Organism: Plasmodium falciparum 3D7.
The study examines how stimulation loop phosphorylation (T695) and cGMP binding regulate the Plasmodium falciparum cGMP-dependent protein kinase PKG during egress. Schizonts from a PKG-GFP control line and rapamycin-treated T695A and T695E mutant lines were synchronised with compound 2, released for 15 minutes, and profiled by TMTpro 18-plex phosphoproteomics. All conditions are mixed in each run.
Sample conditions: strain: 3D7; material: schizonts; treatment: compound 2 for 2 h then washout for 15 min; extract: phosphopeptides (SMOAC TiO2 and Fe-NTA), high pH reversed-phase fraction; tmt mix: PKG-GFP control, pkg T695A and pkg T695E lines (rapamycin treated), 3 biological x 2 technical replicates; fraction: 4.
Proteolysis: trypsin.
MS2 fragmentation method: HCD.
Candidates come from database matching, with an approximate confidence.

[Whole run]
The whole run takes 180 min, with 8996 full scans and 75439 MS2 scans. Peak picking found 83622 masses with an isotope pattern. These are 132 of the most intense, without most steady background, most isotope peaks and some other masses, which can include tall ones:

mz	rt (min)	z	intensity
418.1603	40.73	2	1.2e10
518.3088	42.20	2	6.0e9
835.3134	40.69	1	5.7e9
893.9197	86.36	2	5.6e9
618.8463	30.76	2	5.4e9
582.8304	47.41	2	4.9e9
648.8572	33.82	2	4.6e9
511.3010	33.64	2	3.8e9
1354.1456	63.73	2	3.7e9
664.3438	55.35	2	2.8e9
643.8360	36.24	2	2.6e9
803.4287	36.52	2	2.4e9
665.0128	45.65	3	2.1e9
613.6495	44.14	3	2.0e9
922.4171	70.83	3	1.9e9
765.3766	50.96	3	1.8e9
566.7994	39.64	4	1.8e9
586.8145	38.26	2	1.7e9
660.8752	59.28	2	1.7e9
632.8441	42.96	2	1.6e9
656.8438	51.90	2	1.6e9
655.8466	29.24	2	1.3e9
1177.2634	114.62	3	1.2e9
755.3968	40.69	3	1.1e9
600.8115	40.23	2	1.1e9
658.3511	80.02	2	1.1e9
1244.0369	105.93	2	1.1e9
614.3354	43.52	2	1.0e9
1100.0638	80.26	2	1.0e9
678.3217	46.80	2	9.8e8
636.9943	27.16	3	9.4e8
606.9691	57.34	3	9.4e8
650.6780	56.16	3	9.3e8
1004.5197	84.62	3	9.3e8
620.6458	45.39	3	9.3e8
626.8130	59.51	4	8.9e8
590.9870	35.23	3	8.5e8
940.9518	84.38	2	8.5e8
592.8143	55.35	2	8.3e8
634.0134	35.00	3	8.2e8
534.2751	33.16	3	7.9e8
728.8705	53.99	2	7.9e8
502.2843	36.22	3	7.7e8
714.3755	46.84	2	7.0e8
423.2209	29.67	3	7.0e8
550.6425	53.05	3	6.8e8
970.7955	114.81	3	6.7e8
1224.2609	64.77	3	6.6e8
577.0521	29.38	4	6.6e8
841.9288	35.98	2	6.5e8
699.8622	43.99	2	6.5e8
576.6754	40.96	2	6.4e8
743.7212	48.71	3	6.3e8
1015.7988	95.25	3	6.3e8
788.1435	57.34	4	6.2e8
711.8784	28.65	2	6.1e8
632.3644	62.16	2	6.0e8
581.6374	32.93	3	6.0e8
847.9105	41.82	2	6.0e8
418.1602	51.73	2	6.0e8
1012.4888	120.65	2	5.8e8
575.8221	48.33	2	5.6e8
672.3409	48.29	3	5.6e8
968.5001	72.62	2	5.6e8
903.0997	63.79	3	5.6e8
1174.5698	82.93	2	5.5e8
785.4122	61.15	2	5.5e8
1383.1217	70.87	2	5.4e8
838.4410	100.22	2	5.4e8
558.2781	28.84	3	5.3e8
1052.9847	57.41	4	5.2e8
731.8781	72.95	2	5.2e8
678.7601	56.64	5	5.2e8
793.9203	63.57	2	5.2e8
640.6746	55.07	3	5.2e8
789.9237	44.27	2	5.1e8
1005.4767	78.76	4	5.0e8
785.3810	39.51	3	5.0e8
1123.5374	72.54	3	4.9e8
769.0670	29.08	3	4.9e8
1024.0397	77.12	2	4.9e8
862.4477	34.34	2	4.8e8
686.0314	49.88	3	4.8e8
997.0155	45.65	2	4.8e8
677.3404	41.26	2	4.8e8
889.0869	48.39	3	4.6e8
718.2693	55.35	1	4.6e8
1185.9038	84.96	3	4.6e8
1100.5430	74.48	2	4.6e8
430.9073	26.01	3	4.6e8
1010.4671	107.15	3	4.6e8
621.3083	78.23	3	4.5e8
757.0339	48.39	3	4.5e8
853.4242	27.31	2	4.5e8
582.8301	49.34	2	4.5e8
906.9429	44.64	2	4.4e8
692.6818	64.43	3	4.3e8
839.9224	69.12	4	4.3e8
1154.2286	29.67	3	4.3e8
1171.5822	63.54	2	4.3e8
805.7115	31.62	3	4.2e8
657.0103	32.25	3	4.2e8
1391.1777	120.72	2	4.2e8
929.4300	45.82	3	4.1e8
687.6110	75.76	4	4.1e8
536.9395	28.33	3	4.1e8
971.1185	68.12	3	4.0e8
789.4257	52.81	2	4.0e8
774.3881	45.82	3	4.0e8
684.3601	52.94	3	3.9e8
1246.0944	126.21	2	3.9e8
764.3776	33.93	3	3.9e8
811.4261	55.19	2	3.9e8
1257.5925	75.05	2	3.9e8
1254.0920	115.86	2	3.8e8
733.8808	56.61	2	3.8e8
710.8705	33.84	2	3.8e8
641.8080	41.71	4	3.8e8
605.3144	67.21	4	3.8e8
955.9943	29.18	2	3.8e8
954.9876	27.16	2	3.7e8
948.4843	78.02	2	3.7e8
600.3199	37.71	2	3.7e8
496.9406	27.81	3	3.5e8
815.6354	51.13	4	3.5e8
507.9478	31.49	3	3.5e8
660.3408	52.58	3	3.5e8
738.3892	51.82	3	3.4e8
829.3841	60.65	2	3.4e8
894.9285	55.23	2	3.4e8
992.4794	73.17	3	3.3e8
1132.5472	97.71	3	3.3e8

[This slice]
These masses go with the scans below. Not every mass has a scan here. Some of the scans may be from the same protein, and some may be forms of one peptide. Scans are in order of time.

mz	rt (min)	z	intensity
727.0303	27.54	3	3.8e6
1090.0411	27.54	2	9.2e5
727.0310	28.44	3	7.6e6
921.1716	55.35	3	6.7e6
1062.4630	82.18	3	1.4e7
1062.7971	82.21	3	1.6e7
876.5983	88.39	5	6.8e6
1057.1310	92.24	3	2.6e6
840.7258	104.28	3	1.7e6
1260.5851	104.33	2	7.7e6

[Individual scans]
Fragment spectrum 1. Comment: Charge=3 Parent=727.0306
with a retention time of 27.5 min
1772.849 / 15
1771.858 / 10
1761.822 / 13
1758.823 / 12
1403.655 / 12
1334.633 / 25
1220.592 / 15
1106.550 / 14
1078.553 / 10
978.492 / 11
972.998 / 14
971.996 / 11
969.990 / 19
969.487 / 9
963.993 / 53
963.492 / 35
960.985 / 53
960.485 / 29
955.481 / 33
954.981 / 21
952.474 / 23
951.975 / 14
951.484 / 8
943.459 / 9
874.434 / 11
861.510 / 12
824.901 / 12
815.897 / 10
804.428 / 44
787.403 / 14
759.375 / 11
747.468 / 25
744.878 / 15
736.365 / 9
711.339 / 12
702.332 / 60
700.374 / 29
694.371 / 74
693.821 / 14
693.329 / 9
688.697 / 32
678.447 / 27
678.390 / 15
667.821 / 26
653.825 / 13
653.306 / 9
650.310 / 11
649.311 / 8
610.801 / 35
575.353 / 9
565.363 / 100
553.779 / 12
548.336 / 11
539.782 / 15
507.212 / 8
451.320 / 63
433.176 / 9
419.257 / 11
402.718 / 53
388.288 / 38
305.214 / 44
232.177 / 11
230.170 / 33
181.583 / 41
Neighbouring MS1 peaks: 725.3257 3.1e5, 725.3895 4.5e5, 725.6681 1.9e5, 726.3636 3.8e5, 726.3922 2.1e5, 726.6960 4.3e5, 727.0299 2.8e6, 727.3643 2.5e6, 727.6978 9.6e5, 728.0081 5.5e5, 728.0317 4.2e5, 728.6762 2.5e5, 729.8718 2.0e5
Ions assigned: y1 +K(+304.21) at 451.320, y2 +N at 565.363, y3 +I at 678.447, b1 +(+304.21)-N at 419.257, b2 +R at 575.353, b4 +ND at 804.428, b4^2+ at 402.718, b6 +SS at 978.492, b7 +Q at 1106.550, b7^2+ at 553.779, b8 +N at 1220.592, b8^2+ at 610.801, b9 +N at 1334.633, b9^2+ at 667.821, y2-NH3 at 548.336, y4-H3PO4 at 747.468, y5-H3PO4 at 861.510, b4-NH3 at 787.403, b5-NH3 at 874.434, b6-H2O at 960.485, b10-H3PO4 at 1403.655, b10-H3PO4^2+ at 702.332, b12-H3PO4^2+ at 815.897, a7 at 1078.553, precursor-H3PO4^3+ at 694.371, cleaved tag at 305.214
Possible sequences: {"(+304.21)-NRNDSSQNNS(+79.97)INK(+304.21)": "near certain"}
Protein: N-alpha-acetyltransferase 40 (PF3D7_1323300, Q8IE83)

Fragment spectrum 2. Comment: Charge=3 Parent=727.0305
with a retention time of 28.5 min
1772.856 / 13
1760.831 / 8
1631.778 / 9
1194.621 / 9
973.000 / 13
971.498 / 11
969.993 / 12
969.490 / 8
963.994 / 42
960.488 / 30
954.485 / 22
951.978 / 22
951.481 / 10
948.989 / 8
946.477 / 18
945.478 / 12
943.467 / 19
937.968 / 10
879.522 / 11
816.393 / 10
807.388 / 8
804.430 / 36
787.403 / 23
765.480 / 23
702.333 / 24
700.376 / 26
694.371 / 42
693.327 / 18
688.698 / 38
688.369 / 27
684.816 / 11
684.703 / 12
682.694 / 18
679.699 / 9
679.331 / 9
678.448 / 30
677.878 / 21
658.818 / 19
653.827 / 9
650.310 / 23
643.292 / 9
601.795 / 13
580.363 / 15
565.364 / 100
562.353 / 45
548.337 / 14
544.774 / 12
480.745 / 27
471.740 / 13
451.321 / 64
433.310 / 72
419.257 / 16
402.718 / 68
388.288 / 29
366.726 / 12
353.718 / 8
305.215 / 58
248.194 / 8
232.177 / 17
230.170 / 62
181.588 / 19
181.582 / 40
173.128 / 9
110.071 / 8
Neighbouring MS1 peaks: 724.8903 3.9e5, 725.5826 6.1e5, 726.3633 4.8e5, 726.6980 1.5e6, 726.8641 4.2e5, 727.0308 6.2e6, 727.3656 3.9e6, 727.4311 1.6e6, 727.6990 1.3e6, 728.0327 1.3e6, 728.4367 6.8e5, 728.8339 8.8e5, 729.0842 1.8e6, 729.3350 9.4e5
The same precursor as scan 1. A modification may sit on another residue here, which would move the fragments between the two sites. The peaks in common include scan 1's b1, b4, b4^2+, y1, y2 and y3.
Ions assigned: y1 +K(+304.21) at 451.321, y2 +N at 565.364, y3 +I at 678.448, y4 +S at 765.480, y5 +N at 879.522, y12 at 1760.831, b1 +(+304.21)-N at 419.257, b4 +RND at 804.430, b4^2+ at 402.718, y1-H2O at 433.310, y2-NH3 at 548.337, y9-H2O^2+ at 679.331, b4-NH3 at 787.403, b6-H3PO4 at 960.488, b6-H3PO4^2+ at 480.745, b7-H3PO4^2+ at 544.774, b8-H3PO4^2+ at 601.795, b9-H3PO4^2+ at 658.818, b10-H3PO4^2+ at 702.333, precursor-H3PO4^3+ at 694.371, cleaved tag at 305.215
Possible sequences: {"(+304.21)-NRNDSS(+79.97)QNNSINK(+304.21)": "likely", "(+304.21)-NRNDS(+79.97)SQNNSINK(+304.21)": "long shot"}
The site of the modification is ambiguous.
Protein: N-alpha-acetyltransferase 40 (PF3D7_1323300, Q8IE83)

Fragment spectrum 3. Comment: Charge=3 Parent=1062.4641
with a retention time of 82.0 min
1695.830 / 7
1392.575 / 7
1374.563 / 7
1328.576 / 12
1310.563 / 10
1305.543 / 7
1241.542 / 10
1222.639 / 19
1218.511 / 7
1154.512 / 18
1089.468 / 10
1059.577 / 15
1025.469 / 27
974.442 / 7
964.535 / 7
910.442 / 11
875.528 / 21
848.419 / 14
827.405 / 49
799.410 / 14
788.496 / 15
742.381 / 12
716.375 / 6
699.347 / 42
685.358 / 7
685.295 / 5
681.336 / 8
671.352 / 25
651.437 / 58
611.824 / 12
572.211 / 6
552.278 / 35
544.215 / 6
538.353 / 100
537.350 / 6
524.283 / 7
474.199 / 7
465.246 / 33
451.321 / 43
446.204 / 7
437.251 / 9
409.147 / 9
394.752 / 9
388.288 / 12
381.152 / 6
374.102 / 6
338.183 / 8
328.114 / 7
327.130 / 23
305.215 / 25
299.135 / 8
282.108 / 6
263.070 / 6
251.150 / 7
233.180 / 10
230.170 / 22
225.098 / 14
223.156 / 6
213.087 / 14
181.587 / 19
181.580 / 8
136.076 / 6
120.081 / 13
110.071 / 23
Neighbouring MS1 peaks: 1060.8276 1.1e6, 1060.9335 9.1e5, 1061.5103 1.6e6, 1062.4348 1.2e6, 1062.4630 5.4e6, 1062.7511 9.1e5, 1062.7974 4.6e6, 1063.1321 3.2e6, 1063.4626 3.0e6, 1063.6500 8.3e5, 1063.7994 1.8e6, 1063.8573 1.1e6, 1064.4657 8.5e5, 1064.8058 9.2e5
Ions assigned: y1 +K(+304.21) at 451.321, y2 +S at 538.353, y3 +L at 651.437, y4 +H at 788.496, y4^2+ at 394.752, y5 +S at 875.528, b1 +(+304.21)-C(+57.02) at 465.246, b2 +S at 552.278, b3 +F at 699.347, b4 +Q at 827.405, b5 +M(+15.99) at 974.442, b6 +D at 1089.468, b7 +E at 1218.511, b8 +S at 1305.543, b9 +S at 1392.575, y7-H3PO4 at 1059.577, y8-H3PO4 at 1222.639, y8-H3PO4^2+ at 611.824, y9-H3PO4^2+ at 685.358, y10-H3PO4^2+ at 742.381, y12-H3PO4 at 1695.830, y12-H3PO4^2+ at 848.419, b3-H2O at 681.336, b5-CH4SO at 910.442, b6-CH4SO at 1025.469, b7-CH4SO at 1154.512, b8-CH4SO at 1241.542, b9-CH4SO at 1328.576, b9-H2O at 1374.563, a1 at 437.251, a2 at 524.283, a3 at 671.352, a4 at 799.410, int PD at 213.087, int HL-CO at 223.156, int SH at 225.098, int HL at 251.150, int M(+15.99)D at 263.070, int PDN at 327.130, int SHL at 338.183, int PDNF at 474.199, H immonium at 110.071, F immonium at 120.081, Y immonium at 136.076, cleaved tag at 305.215
Possible sequences: {"(+304.21)-C(+57.02)SFQM(+15.99)DESSPDNFYS(+79.97)DSHLSK(+304.21)": "near certain"}
Protein: N-alpha-acetyltransferase 40 (PF3D7_1323300, Q8IE83)

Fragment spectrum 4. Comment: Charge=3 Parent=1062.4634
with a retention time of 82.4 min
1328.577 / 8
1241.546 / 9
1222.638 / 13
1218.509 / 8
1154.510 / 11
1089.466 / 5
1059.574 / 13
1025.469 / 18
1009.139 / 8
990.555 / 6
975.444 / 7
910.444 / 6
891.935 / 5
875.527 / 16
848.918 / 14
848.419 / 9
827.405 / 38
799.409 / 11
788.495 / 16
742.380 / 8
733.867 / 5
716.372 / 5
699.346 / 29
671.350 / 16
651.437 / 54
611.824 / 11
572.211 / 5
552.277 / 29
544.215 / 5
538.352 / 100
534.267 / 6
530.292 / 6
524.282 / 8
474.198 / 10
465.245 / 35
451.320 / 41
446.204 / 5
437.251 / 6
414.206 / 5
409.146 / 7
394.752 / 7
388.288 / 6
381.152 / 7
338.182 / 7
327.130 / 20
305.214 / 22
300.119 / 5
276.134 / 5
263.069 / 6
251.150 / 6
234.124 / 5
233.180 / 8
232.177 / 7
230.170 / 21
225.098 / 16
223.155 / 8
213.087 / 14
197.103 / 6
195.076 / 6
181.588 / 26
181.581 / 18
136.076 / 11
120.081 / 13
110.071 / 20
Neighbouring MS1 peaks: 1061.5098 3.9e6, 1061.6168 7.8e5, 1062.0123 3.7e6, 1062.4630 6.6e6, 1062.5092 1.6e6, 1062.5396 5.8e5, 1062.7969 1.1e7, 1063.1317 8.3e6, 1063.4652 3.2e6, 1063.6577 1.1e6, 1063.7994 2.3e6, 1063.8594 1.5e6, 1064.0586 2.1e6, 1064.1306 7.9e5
Same precursor as scan 3 and at about the same time. Recurring here: scan 3's b6, b7, y1, y2, y3, y4, y4^2+ and y5.
Ions assigned: y1 +K(+304.21) at 451.320, y2 +S at 538.352, y3 +L at 651.437, y4 +H at 788.495, y4^2+ at 394.752, y5 +S at 875.527, y6 +D at 990.555, b1 +(+304.21)-C(+57.02) at 465.245, b2 +S at 552.277, b3 +F at 699.346, b4 +Q at 827.405, b6 +M(+15.99)D at 1089.466, b7 +E at 1218.509, y7-H3PO4 at 1059.574, y7-H3PO4^2+ at 530.292, y8-H3PO4 at 1222.638, y8-H3PO4^2+ at 611.824, y10-H3PO4^2+ at 742.380, y12-H3PO4^2+ at 848.419, y13-H3PO4^2+ at 891.935, b2-H2O at 534.267, b5-CH4SO at 910.444, b6-CH4SO at 1025.469, b7-CH4SO at 1154.510, b8-CH4SO at 1241.546, b9-CH4SO at 1328.577, a1 at 437.251, a2 at 524.282, a3 at 671.350, a4 at 799.409, int SH-CO at 197.103, int PD at 213.087, int HL-CO at 223.155, int SH at 225.098, int HL at 251.150, int M(+15.99)D at 263.069, int FQ at 276.134, int SPD at 300.119, int PDN at 327.130, int SHL at 338.182, int PDNF at 474.198, H immonium at 110.071, F immonium at 120.081, Y immonium at 136.076, cleaved tag at 305.214, y12-H3PO4^2+ isotope at 848.918
Possible sequences: {"(+304.21)-C(+57.02)SFQM(+15.99)DESSPDNFYS(+79.97)DSHLSK(+304.21)": "near certain"}
Protein: N-alpha-acetyltransferase 40 (PF3D7_1323300, Q8IE83)

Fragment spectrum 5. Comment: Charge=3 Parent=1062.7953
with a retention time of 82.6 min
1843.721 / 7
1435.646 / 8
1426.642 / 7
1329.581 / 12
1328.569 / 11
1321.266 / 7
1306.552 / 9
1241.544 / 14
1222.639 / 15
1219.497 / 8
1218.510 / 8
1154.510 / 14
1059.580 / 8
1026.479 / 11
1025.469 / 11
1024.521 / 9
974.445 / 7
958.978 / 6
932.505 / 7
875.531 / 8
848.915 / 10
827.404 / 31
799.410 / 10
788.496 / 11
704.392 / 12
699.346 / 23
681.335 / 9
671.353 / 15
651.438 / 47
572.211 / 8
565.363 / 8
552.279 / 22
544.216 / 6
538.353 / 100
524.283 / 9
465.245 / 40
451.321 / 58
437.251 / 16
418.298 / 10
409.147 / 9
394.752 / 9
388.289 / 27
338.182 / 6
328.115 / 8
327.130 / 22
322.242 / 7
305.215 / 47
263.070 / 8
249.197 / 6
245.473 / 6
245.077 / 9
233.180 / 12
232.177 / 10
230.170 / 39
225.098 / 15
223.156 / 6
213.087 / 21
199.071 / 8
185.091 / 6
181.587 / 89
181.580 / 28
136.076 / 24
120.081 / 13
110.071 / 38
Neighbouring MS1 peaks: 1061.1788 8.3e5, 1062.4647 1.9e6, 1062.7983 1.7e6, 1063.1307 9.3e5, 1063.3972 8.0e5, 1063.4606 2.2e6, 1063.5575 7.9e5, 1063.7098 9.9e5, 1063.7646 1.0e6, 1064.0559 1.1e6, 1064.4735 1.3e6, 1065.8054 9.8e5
Ions assigned: y1 +K(+304.21) at 451.321, y2 +S at 538.353, y3 +L at 651.438, y4 +H at 788.496, y4^2+ at 394.752, y5 +S at 875.531, b1 +(+304.21)-C(+57.02) at 465.245, b2 +S at 552.279, b3 +F at 699.346, b4 +Q at 827.404, b5 +M(+15.99) at 974.445, b7 +DE at 1218.510, y7-H3PO4 at 1059.580, y8-H3PO4 at 1222.639, b3-H2O at 681.335, b6-CH4SO at 1025.469, b7-CH4SO at 1154.510, b8-CH4SO at 1241.544, b9-CH4SO at 1328.569, a1 at 437.251, a2 at 524.283, a3 at 671.353, a4 at 799.410, int SP at 185.091, int PD at 213.087, int SH at 225.098, int DE at 245.077, int M(+15.99)D at 263.070, int PDN at 327.130, int SHL at 338.182, H immonium at 110.071, F immonium at 120.081, Y immonium at 136.076, cleaved tag at 305.215, b6-CH4SO isotope at 1026.479, b9-CH4SO isotope at 1329.581
Possible sequences: {"(+304.21)-C(+57.02)SFQM(+15.99)DESSPDNFYS(+79.97)DSHLSK(+304.21) picked at isotope +1": "very likely"}
Protein: N-alpha-acetyltransferase 40 (PF3D7_1323300, Q8IE83)

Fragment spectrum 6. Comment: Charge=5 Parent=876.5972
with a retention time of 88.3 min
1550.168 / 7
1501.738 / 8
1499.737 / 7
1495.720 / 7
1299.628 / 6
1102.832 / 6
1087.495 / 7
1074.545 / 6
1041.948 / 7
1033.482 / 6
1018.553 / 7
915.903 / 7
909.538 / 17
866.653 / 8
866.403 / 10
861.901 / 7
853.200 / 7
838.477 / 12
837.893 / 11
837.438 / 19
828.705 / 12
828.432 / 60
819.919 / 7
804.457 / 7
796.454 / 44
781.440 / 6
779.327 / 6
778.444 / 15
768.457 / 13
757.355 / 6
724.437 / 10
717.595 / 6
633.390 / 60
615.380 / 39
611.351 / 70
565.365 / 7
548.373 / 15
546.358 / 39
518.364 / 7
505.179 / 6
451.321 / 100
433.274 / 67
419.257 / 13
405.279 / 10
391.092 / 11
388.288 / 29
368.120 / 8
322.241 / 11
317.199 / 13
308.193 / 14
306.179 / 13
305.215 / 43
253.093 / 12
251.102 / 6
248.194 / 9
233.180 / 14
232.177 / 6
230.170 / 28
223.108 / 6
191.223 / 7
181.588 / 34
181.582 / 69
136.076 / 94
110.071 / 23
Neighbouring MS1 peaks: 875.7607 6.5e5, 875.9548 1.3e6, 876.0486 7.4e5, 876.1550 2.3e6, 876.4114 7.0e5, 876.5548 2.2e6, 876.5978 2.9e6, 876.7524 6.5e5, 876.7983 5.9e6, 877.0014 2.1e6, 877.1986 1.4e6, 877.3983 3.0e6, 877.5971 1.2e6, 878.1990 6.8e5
Ions assigned: y1 +K(+304.21) at 451.321, y2 +C(+57.02) at 611.351, y2^2+ at 306.179, y3 +L at 724.437, y4 +N at 838.477, b1 +(+304.21)-Q at 433.274, b2 +I at 546.358, b3 +S at 633.390, b4 +Y at 796.454, b5 +L at 909.538, b8 +C(+57.02)DD at 1299.628, b3-H2O at 615.380, b4-H2O at 778.444, a1 at 405.279, a2 at 518.364, a4 at 768.457, int SY-CO at 223.108, int SY at 251.102, int DH at 253.093, int DHD at 368.120, int C(+57.02)DD at 391.092, int DHDH at 505.179, H immonium at 110.071, Y immonium at 136.076, cleaved tag at 305.215
Possible sequences: {"(+304.21)-QISYLC(+57.02)DDYDHDHDHDVK(+304.21)S(+79.97)NIS(+79.97)DNLC(+57.02)K(+304.21)": "toss-up", "(+304.21)-QISYLC(+57.02)DDY(+79.97)DHDHDHDVK(+304.21)SNIS(+79.97)DNLC(+57.02)K(+304.21)": "long shot", "(+304.21)-QISYLC(+57.02)DDY(+79.97)DHDHDHDVK(+304.21)S(+79.97)NISDNLC(+57.02)K(+304.21)": "long shot"}
The site of the modification is ambiguous.
Protein: Protein transport protein SEC7, putative (PF3D7_1442900, Q8IL42)

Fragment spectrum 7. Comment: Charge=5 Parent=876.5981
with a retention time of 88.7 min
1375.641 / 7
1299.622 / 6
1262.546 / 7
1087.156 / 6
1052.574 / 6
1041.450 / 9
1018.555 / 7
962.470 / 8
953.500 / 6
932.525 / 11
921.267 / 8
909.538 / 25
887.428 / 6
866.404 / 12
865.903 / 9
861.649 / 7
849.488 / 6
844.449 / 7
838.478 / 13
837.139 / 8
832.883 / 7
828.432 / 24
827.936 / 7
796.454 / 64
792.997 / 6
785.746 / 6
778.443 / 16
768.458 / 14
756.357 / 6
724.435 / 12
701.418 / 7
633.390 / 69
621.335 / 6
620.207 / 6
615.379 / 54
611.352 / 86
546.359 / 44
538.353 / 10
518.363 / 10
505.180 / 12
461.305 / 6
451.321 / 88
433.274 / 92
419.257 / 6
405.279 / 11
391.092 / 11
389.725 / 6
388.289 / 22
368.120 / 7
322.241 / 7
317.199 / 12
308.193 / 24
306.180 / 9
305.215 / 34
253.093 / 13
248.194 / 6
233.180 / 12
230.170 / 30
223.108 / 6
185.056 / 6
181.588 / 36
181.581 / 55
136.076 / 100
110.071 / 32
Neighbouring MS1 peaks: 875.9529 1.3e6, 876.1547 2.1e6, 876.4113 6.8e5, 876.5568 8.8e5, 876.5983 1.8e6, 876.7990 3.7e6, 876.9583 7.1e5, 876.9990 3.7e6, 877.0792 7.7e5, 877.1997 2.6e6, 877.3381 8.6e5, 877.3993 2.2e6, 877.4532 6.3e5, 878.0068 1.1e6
Ions assigned: y1 +K(+304.21) at 451.321, y2 +C(+57.02) at 611.352, y2^2+ at 306.180, y3 +L at 724.435, y4 +N at 838.478, y5 +D at 953.500, b1 +(+304.21)-Q at 433.274, b2 +I at 546.359, b3 +S at 633.390, b4 +Y at 796.454, b5 +L at 909.538, b8 +C(+57.02)DD at 1299.622, b14^2+ at 1041.450, b21^3+ at 1087.156, b3-H2O at 615.379, b4-H2O at 778.443, a1 at 405.279, a2 at 518.363, a4 at 768.458, int DH at 253.093, int DHD at 368.120, int C(+57.02)DD at 391.092, int DHDH at 505.180, H immonium at 110.071, Y immonium at 136.076, cleaved tag at 305.215
Possible sequences: {"(+304.21)-QISYLC(+57.02)DDYDHDHDHDVK(+304.21)S(+79.97)NIS(+79.97)DNLC(+57.02)K(+304.21)": "likely", "(+304.21)-QISYLC(+57.02)DDY(+79.97)DHDHDHDVK(+304.21)SNIS(+79.97)DNLC(+57.02)K(+304.21)": "long shot", "(+304.21)-QISYLC(+57.02)DDY(+79.97)DHDHDHDVK(+304.21)S(+79.97)NISDNLC(+57.02)K(+304.21)": "long shot"}
The site of the modification is ambiguous.
Protein: Protein transport protein SEC7, putative (PF3D7_1442900, Q8IL42)

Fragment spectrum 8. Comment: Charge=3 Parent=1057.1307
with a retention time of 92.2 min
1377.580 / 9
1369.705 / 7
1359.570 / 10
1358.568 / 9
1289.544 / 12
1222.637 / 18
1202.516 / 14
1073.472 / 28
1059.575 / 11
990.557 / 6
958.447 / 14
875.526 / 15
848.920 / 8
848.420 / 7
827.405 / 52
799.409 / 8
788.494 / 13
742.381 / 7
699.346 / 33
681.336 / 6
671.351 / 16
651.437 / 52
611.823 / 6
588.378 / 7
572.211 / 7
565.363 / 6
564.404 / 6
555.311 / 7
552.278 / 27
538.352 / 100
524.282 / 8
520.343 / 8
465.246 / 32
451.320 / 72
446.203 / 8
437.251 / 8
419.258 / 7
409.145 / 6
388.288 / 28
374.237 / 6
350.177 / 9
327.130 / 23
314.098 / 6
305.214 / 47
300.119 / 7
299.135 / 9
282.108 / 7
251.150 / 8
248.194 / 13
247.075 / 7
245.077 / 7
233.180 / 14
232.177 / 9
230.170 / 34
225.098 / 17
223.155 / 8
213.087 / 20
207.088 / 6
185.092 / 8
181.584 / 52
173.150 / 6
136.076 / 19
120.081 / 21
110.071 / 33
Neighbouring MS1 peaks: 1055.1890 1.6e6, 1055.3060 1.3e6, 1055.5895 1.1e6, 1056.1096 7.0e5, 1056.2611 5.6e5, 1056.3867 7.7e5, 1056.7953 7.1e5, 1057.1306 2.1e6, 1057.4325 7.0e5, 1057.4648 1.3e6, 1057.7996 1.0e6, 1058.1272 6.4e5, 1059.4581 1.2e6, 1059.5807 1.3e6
Relative to scan 4, this peptide measures about 16.00 Da lighter. The peaks in common include that scan's b3, b4, y1, y2, y3, y4, y5 and y6. Shifted by that mass: scan 4's b6 to 1073.472, b7 to 1202.516.
Ions assigned: y1 +K(+304.21) at 451.320, y2 +S at 538.352, y3 +L at 651.437, y4 +H at 788.494, y5 +S at 875.526, y6 +D at 990.557, b1 +(+304.21)-C(+57.02) at 465.246, b2 +S at 552.278, b3 +F at 699.346, b4 +Q at 827.405, b5 +M at 958.447, b6 +D at 1073.472, b7 +E at 1202.516, b8 +S at 1289.544, y2-H2O at 520.343, y7-H3PO4 at 1059.575, y8-H3PO4 at 1222.637, y8-H3PO4^2+ at 611.823, y9-H3PO4 at 1369.705, y10-H3PO4^2+ at 742.381, y12-H3PO4^2+ at 848.420, b3-H2O at 681.336, b9-H2O at 1358.568, a1 at 437.251, a2 at 524.282, a3 at 671.351, a4 at 799.409, int SP at 185.092, int SH-H2O at 207.088, int PD at 213.087, int HL-CO at 223.155, int SH at 225.098, int DE at 245.077, int MD at 247.075, int HL at 251.150, int SPD-H2O at 282.108, int SPD at 300.119, int PDN at 327.130, H immonium at 110.071, F immonium at 120.081, Y immonium at 136.076, cleaved tag at 305.214, y12-H3PO4^2+ isotope at 848.920, b9-H2O isotope at 1359.570
Possible sequences: {"(+304.21)-C(+57.02)SFQMDESSPDNFYS(+79.97)DSHLSK(+304.21)": "near certain"}
Protein: N-alpha-acetyltransferase 40 (PF3D7_1323300, Q8IE83)

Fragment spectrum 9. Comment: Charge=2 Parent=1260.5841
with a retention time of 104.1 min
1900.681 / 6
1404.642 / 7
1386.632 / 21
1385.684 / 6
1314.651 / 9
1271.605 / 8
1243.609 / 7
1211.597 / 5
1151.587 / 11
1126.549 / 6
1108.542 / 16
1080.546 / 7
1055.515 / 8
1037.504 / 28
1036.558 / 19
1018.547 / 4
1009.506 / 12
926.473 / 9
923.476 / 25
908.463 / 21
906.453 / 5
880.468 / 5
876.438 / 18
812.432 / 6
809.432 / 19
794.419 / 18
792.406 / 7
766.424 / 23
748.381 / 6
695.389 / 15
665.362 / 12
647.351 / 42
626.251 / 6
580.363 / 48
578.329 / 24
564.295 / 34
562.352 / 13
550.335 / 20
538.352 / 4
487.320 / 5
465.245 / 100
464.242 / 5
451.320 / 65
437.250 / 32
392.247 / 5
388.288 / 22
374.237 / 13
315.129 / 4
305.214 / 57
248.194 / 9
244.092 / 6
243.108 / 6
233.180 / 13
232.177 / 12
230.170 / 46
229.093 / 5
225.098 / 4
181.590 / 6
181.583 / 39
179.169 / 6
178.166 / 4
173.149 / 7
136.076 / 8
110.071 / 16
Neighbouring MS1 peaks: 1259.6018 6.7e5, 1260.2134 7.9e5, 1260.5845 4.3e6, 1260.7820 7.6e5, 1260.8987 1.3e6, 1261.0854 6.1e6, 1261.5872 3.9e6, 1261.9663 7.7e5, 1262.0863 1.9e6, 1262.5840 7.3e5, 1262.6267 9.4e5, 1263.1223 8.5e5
Ions assigned: y1 +K(+304.21) at 451.320, y2 +E at 580.363, y3 +D at 695.389, y4 +N at 809.432, y5 +N at 923.476, y6 +L at 1036.558, y7 +D at 1151.587, y8 +Y at 1314.651, y9 +A at 1385.684, b1 +(+304.21)-C(+57.02) at 465.245, b2 +I at 578.329, y2-H2O at 562.352, y4-NH3 at 792.406, y5-NH3 at 906.453, y6-H2O at 1018.547, b3-H3PO4 at 647.351, b4-H3PO4 at 794.419, b5-H3PO4 at 908.463, b6-H3PO4 at 1037.504, b7-H3PO4 at 1108.542, b8-H3PO4 at 1271.605, b9-H3PO4 at 1386.632, a1 at 437.250, a2 at 550.335, precursor-H3PO4^2+ at 1211.597, int NN at 229.093, int NE at 244.092, int NEA at 315.129, Y immonium at 136.076, cleaved tag at 305.214
Possible sequences: {"(+304.21)-C(+57.02)IS(+79.97)FNEAYDLNNDEK(+304.21)": "near certain"}
Protein: Protein transport protein SEC7, putative (PF3D7_1442900, Q8IL42)

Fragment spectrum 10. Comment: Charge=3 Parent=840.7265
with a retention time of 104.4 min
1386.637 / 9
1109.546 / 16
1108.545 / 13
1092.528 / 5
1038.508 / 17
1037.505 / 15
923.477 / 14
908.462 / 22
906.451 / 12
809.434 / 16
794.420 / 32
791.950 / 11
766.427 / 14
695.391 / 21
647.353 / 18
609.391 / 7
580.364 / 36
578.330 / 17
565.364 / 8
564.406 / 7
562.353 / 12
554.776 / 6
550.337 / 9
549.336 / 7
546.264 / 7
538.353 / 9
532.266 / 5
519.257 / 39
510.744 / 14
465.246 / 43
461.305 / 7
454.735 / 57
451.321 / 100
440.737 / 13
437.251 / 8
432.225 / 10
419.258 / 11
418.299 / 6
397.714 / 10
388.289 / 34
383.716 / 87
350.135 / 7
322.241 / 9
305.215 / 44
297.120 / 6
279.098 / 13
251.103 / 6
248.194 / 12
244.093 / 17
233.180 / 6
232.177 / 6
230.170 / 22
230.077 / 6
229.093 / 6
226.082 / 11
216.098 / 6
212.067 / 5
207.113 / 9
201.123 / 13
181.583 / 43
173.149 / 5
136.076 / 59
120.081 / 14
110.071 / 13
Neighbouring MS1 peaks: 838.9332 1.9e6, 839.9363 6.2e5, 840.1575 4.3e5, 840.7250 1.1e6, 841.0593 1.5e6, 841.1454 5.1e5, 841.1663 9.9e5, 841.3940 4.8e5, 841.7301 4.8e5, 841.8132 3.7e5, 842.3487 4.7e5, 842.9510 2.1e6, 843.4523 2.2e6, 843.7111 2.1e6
Same neutral mass as scan 9, at another charge and at about the same time. Recurring here: scan 9's b1, b2, y1, y2, y3, y4 and y5.
Ions assigned: y1 +K(+304.21) at 451.321, y2 +E at 580.364, y3 +D at 695.391, y4 +N at 809.434, y5 +N at 923.477, b1 +(+304.21)-C(+57.02) at 465.246, b2 +I at 578.330, y2-H2O at 562.353, y5-NH3 at 906.451, b3-H3PO4 at 647.353, b4-H3PO4 at 794.420, b5-H3PO4 at 908.462, b6-H3PO4 at 1037.505, b7-H3PO4 at 1108.545, b9-H3PO4 at 1386.637, a1 at 437.251, a2 at 550.337, int NE-CO at 216.098, int NE-H2O at 226.082, int NN at 229.093, int ND at 230.077, int NE at 244.093, int YD-CO at 251.103, int YD at 279.098, int AYD at 350.135, F immonium at 120.081, Y immonium at 136.076, cleaved tag at 305.215, b6-H3PO4 isotope at 1038.508, b7-H3PO4 isotope at 1109.546
Possible sequences: {"(+304.21)-C(+57.02)IS(+79.97)FNEAYDLNNDEK(+304.21)": "near certain"}
Protein: Protein transport protein SEC7, putative (PF3D7_1442900, Q8IL42)

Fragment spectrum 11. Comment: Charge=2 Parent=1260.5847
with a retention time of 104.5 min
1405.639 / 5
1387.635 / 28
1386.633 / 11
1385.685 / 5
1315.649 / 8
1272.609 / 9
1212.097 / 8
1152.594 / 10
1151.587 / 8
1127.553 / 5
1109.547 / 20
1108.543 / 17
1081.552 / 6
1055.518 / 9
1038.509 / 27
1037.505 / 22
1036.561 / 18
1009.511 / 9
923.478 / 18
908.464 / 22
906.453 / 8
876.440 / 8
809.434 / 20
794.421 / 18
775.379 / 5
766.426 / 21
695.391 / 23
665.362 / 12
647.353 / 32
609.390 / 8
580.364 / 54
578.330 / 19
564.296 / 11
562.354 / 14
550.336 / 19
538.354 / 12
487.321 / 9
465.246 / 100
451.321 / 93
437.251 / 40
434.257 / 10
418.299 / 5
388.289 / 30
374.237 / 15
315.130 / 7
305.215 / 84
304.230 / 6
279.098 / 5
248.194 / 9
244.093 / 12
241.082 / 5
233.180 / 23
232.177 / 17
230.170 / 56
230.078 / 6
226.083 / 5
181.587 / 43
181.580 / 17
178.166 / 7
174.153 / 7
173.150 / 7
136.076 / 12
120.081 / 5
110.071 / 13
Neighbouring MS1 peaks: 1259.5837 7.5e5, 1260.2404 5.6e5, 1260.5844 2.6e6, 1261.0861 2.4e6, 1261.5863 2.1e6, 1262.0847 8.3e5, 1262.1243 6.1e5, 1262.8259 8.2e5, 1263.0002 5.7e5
The same precursor as scan 9 and at about the same time. Shared peaks include scan 9's y1, y2, y3, y4, y5, y6, y7 and y9.
Ions assigned: y1 +K(+304.21) at 451.321, y2 +E at 580.364, y3 +D at 695.391, y4 +N at 809.434, y5 +N at 923.478, y6 +L at 1036.561, y7 +D at 1151.587, y9 +AY at 1385.685, b1 +(+304.21)-C(+57.02) at 465.246, b2 +I at 578.330, y2-H2O at 562.354, y5-NH3 at 906.453, b3-H3PO4 at 647.353, b4-H3PO4 at 794.421, b5-H3PO4 at 908.464, b6-H3PO4 at 1037.505, b7-H3PO4 at 1108.543, b9-H3PO4 at 1386.633, a1 at 437.251, a2 at 550.336, int NE-H2O at 226.083, int ND at 230.078, int NE at 244.093, int YD at 279.098, int NEA at 315.130, F immonium at 120.081, Y immonium at 136.076, cleaved tag at 305.215, b6-H3PO4 isotope at 1038.509, b7-H3PO4 isotope at 1109.547, y7 isotope at 1152.594
Possible sequences: {"(+304.21)-C(+57.02)IS(+79.97)FNEAYDLNNDEK(+304.21)": "near certain"}
Protein: Protein transport protein SEC7, putative (PF3D7_1442900, Q8IL42)

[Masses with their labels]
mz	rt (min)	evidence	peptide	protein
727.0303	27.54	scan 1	(+304.21)-NRNDSSQNNS(+79.97)INK(+304.21)	N-alpha-acetyltransferase 40 (Q8IE83)
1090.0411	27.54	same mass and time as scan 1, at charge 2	(+304.21)-NRNDSSQNNS(+79.97)INK(+304.21)	N-alpha-acetyltransferase 40 (Q8IE83)
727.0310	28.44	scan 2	(+304.21)-NRNDSS(+79.97)QNNSINK(+304.21) (site uncertain)	N-alpha-acetyltransferase 40 (Q8IE83)
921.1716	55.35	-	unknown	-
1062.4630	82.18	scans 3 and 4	(+304.21)-C(+57.02)SFQM(+15.99)DESSPDNFYS(+79.97)DSHLSK(+304.21)	N-alpha-acetyltransferase 40 (Q8IE83)
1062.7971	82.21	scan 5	(+304.21)-C(+57.02)SFQM(+15.99)DESSPDNFYS(+79.97)DSHLSK(+304.21) picked at isotope +1	N-alpha-acetyltransferase 40 (Q8IE83)
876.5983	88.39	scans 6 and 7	(+304.21)-QISYLC(+57.02)DDYDHDHDHDVK(+304.21)S(+79.97)NIS(+79.97)DNLC(+57.02)K(+304.21) (site uncertain)	Protein transport protein SEC7, putative (Q8IL42)
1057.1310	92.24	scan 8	(+304.21)-C(+57.02)SFQMDESSPDNFYS(+79.97)DSHLSK(+304.21)	N-alpha-acetyltransferase 40 (Q8IE83)
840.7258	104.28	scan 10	(+304.21)-C(+57.02)IS(+79.97)FNEAYDLNNDEK(+304.21)	Protein transport protein SEC7, putative (Q8IL42)
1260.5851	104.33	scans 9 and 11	(+304.21)-C(+57.02)IS(+79.97)FNEAYDLNNDEK(+304.21)	Protein transport protein SEC7, putative (Q8IL42)

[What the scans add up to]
- Scans 1, 2, 3, 4, 5 and 8: 2 peptides of N-alpha-acetyltransferase 40 (PF3D7_1323300, Q8IE83). These scans cover residues 65-77 and 319-339 of its 352 residues.
- Scans 6, 7, 9, 10 and 11: 2 peptides of Protein transport protein SEC7, putative (PF3D7_1442900, Q8IL42). These scans cover residues 13-27 and 165-191 of its 3384 residues.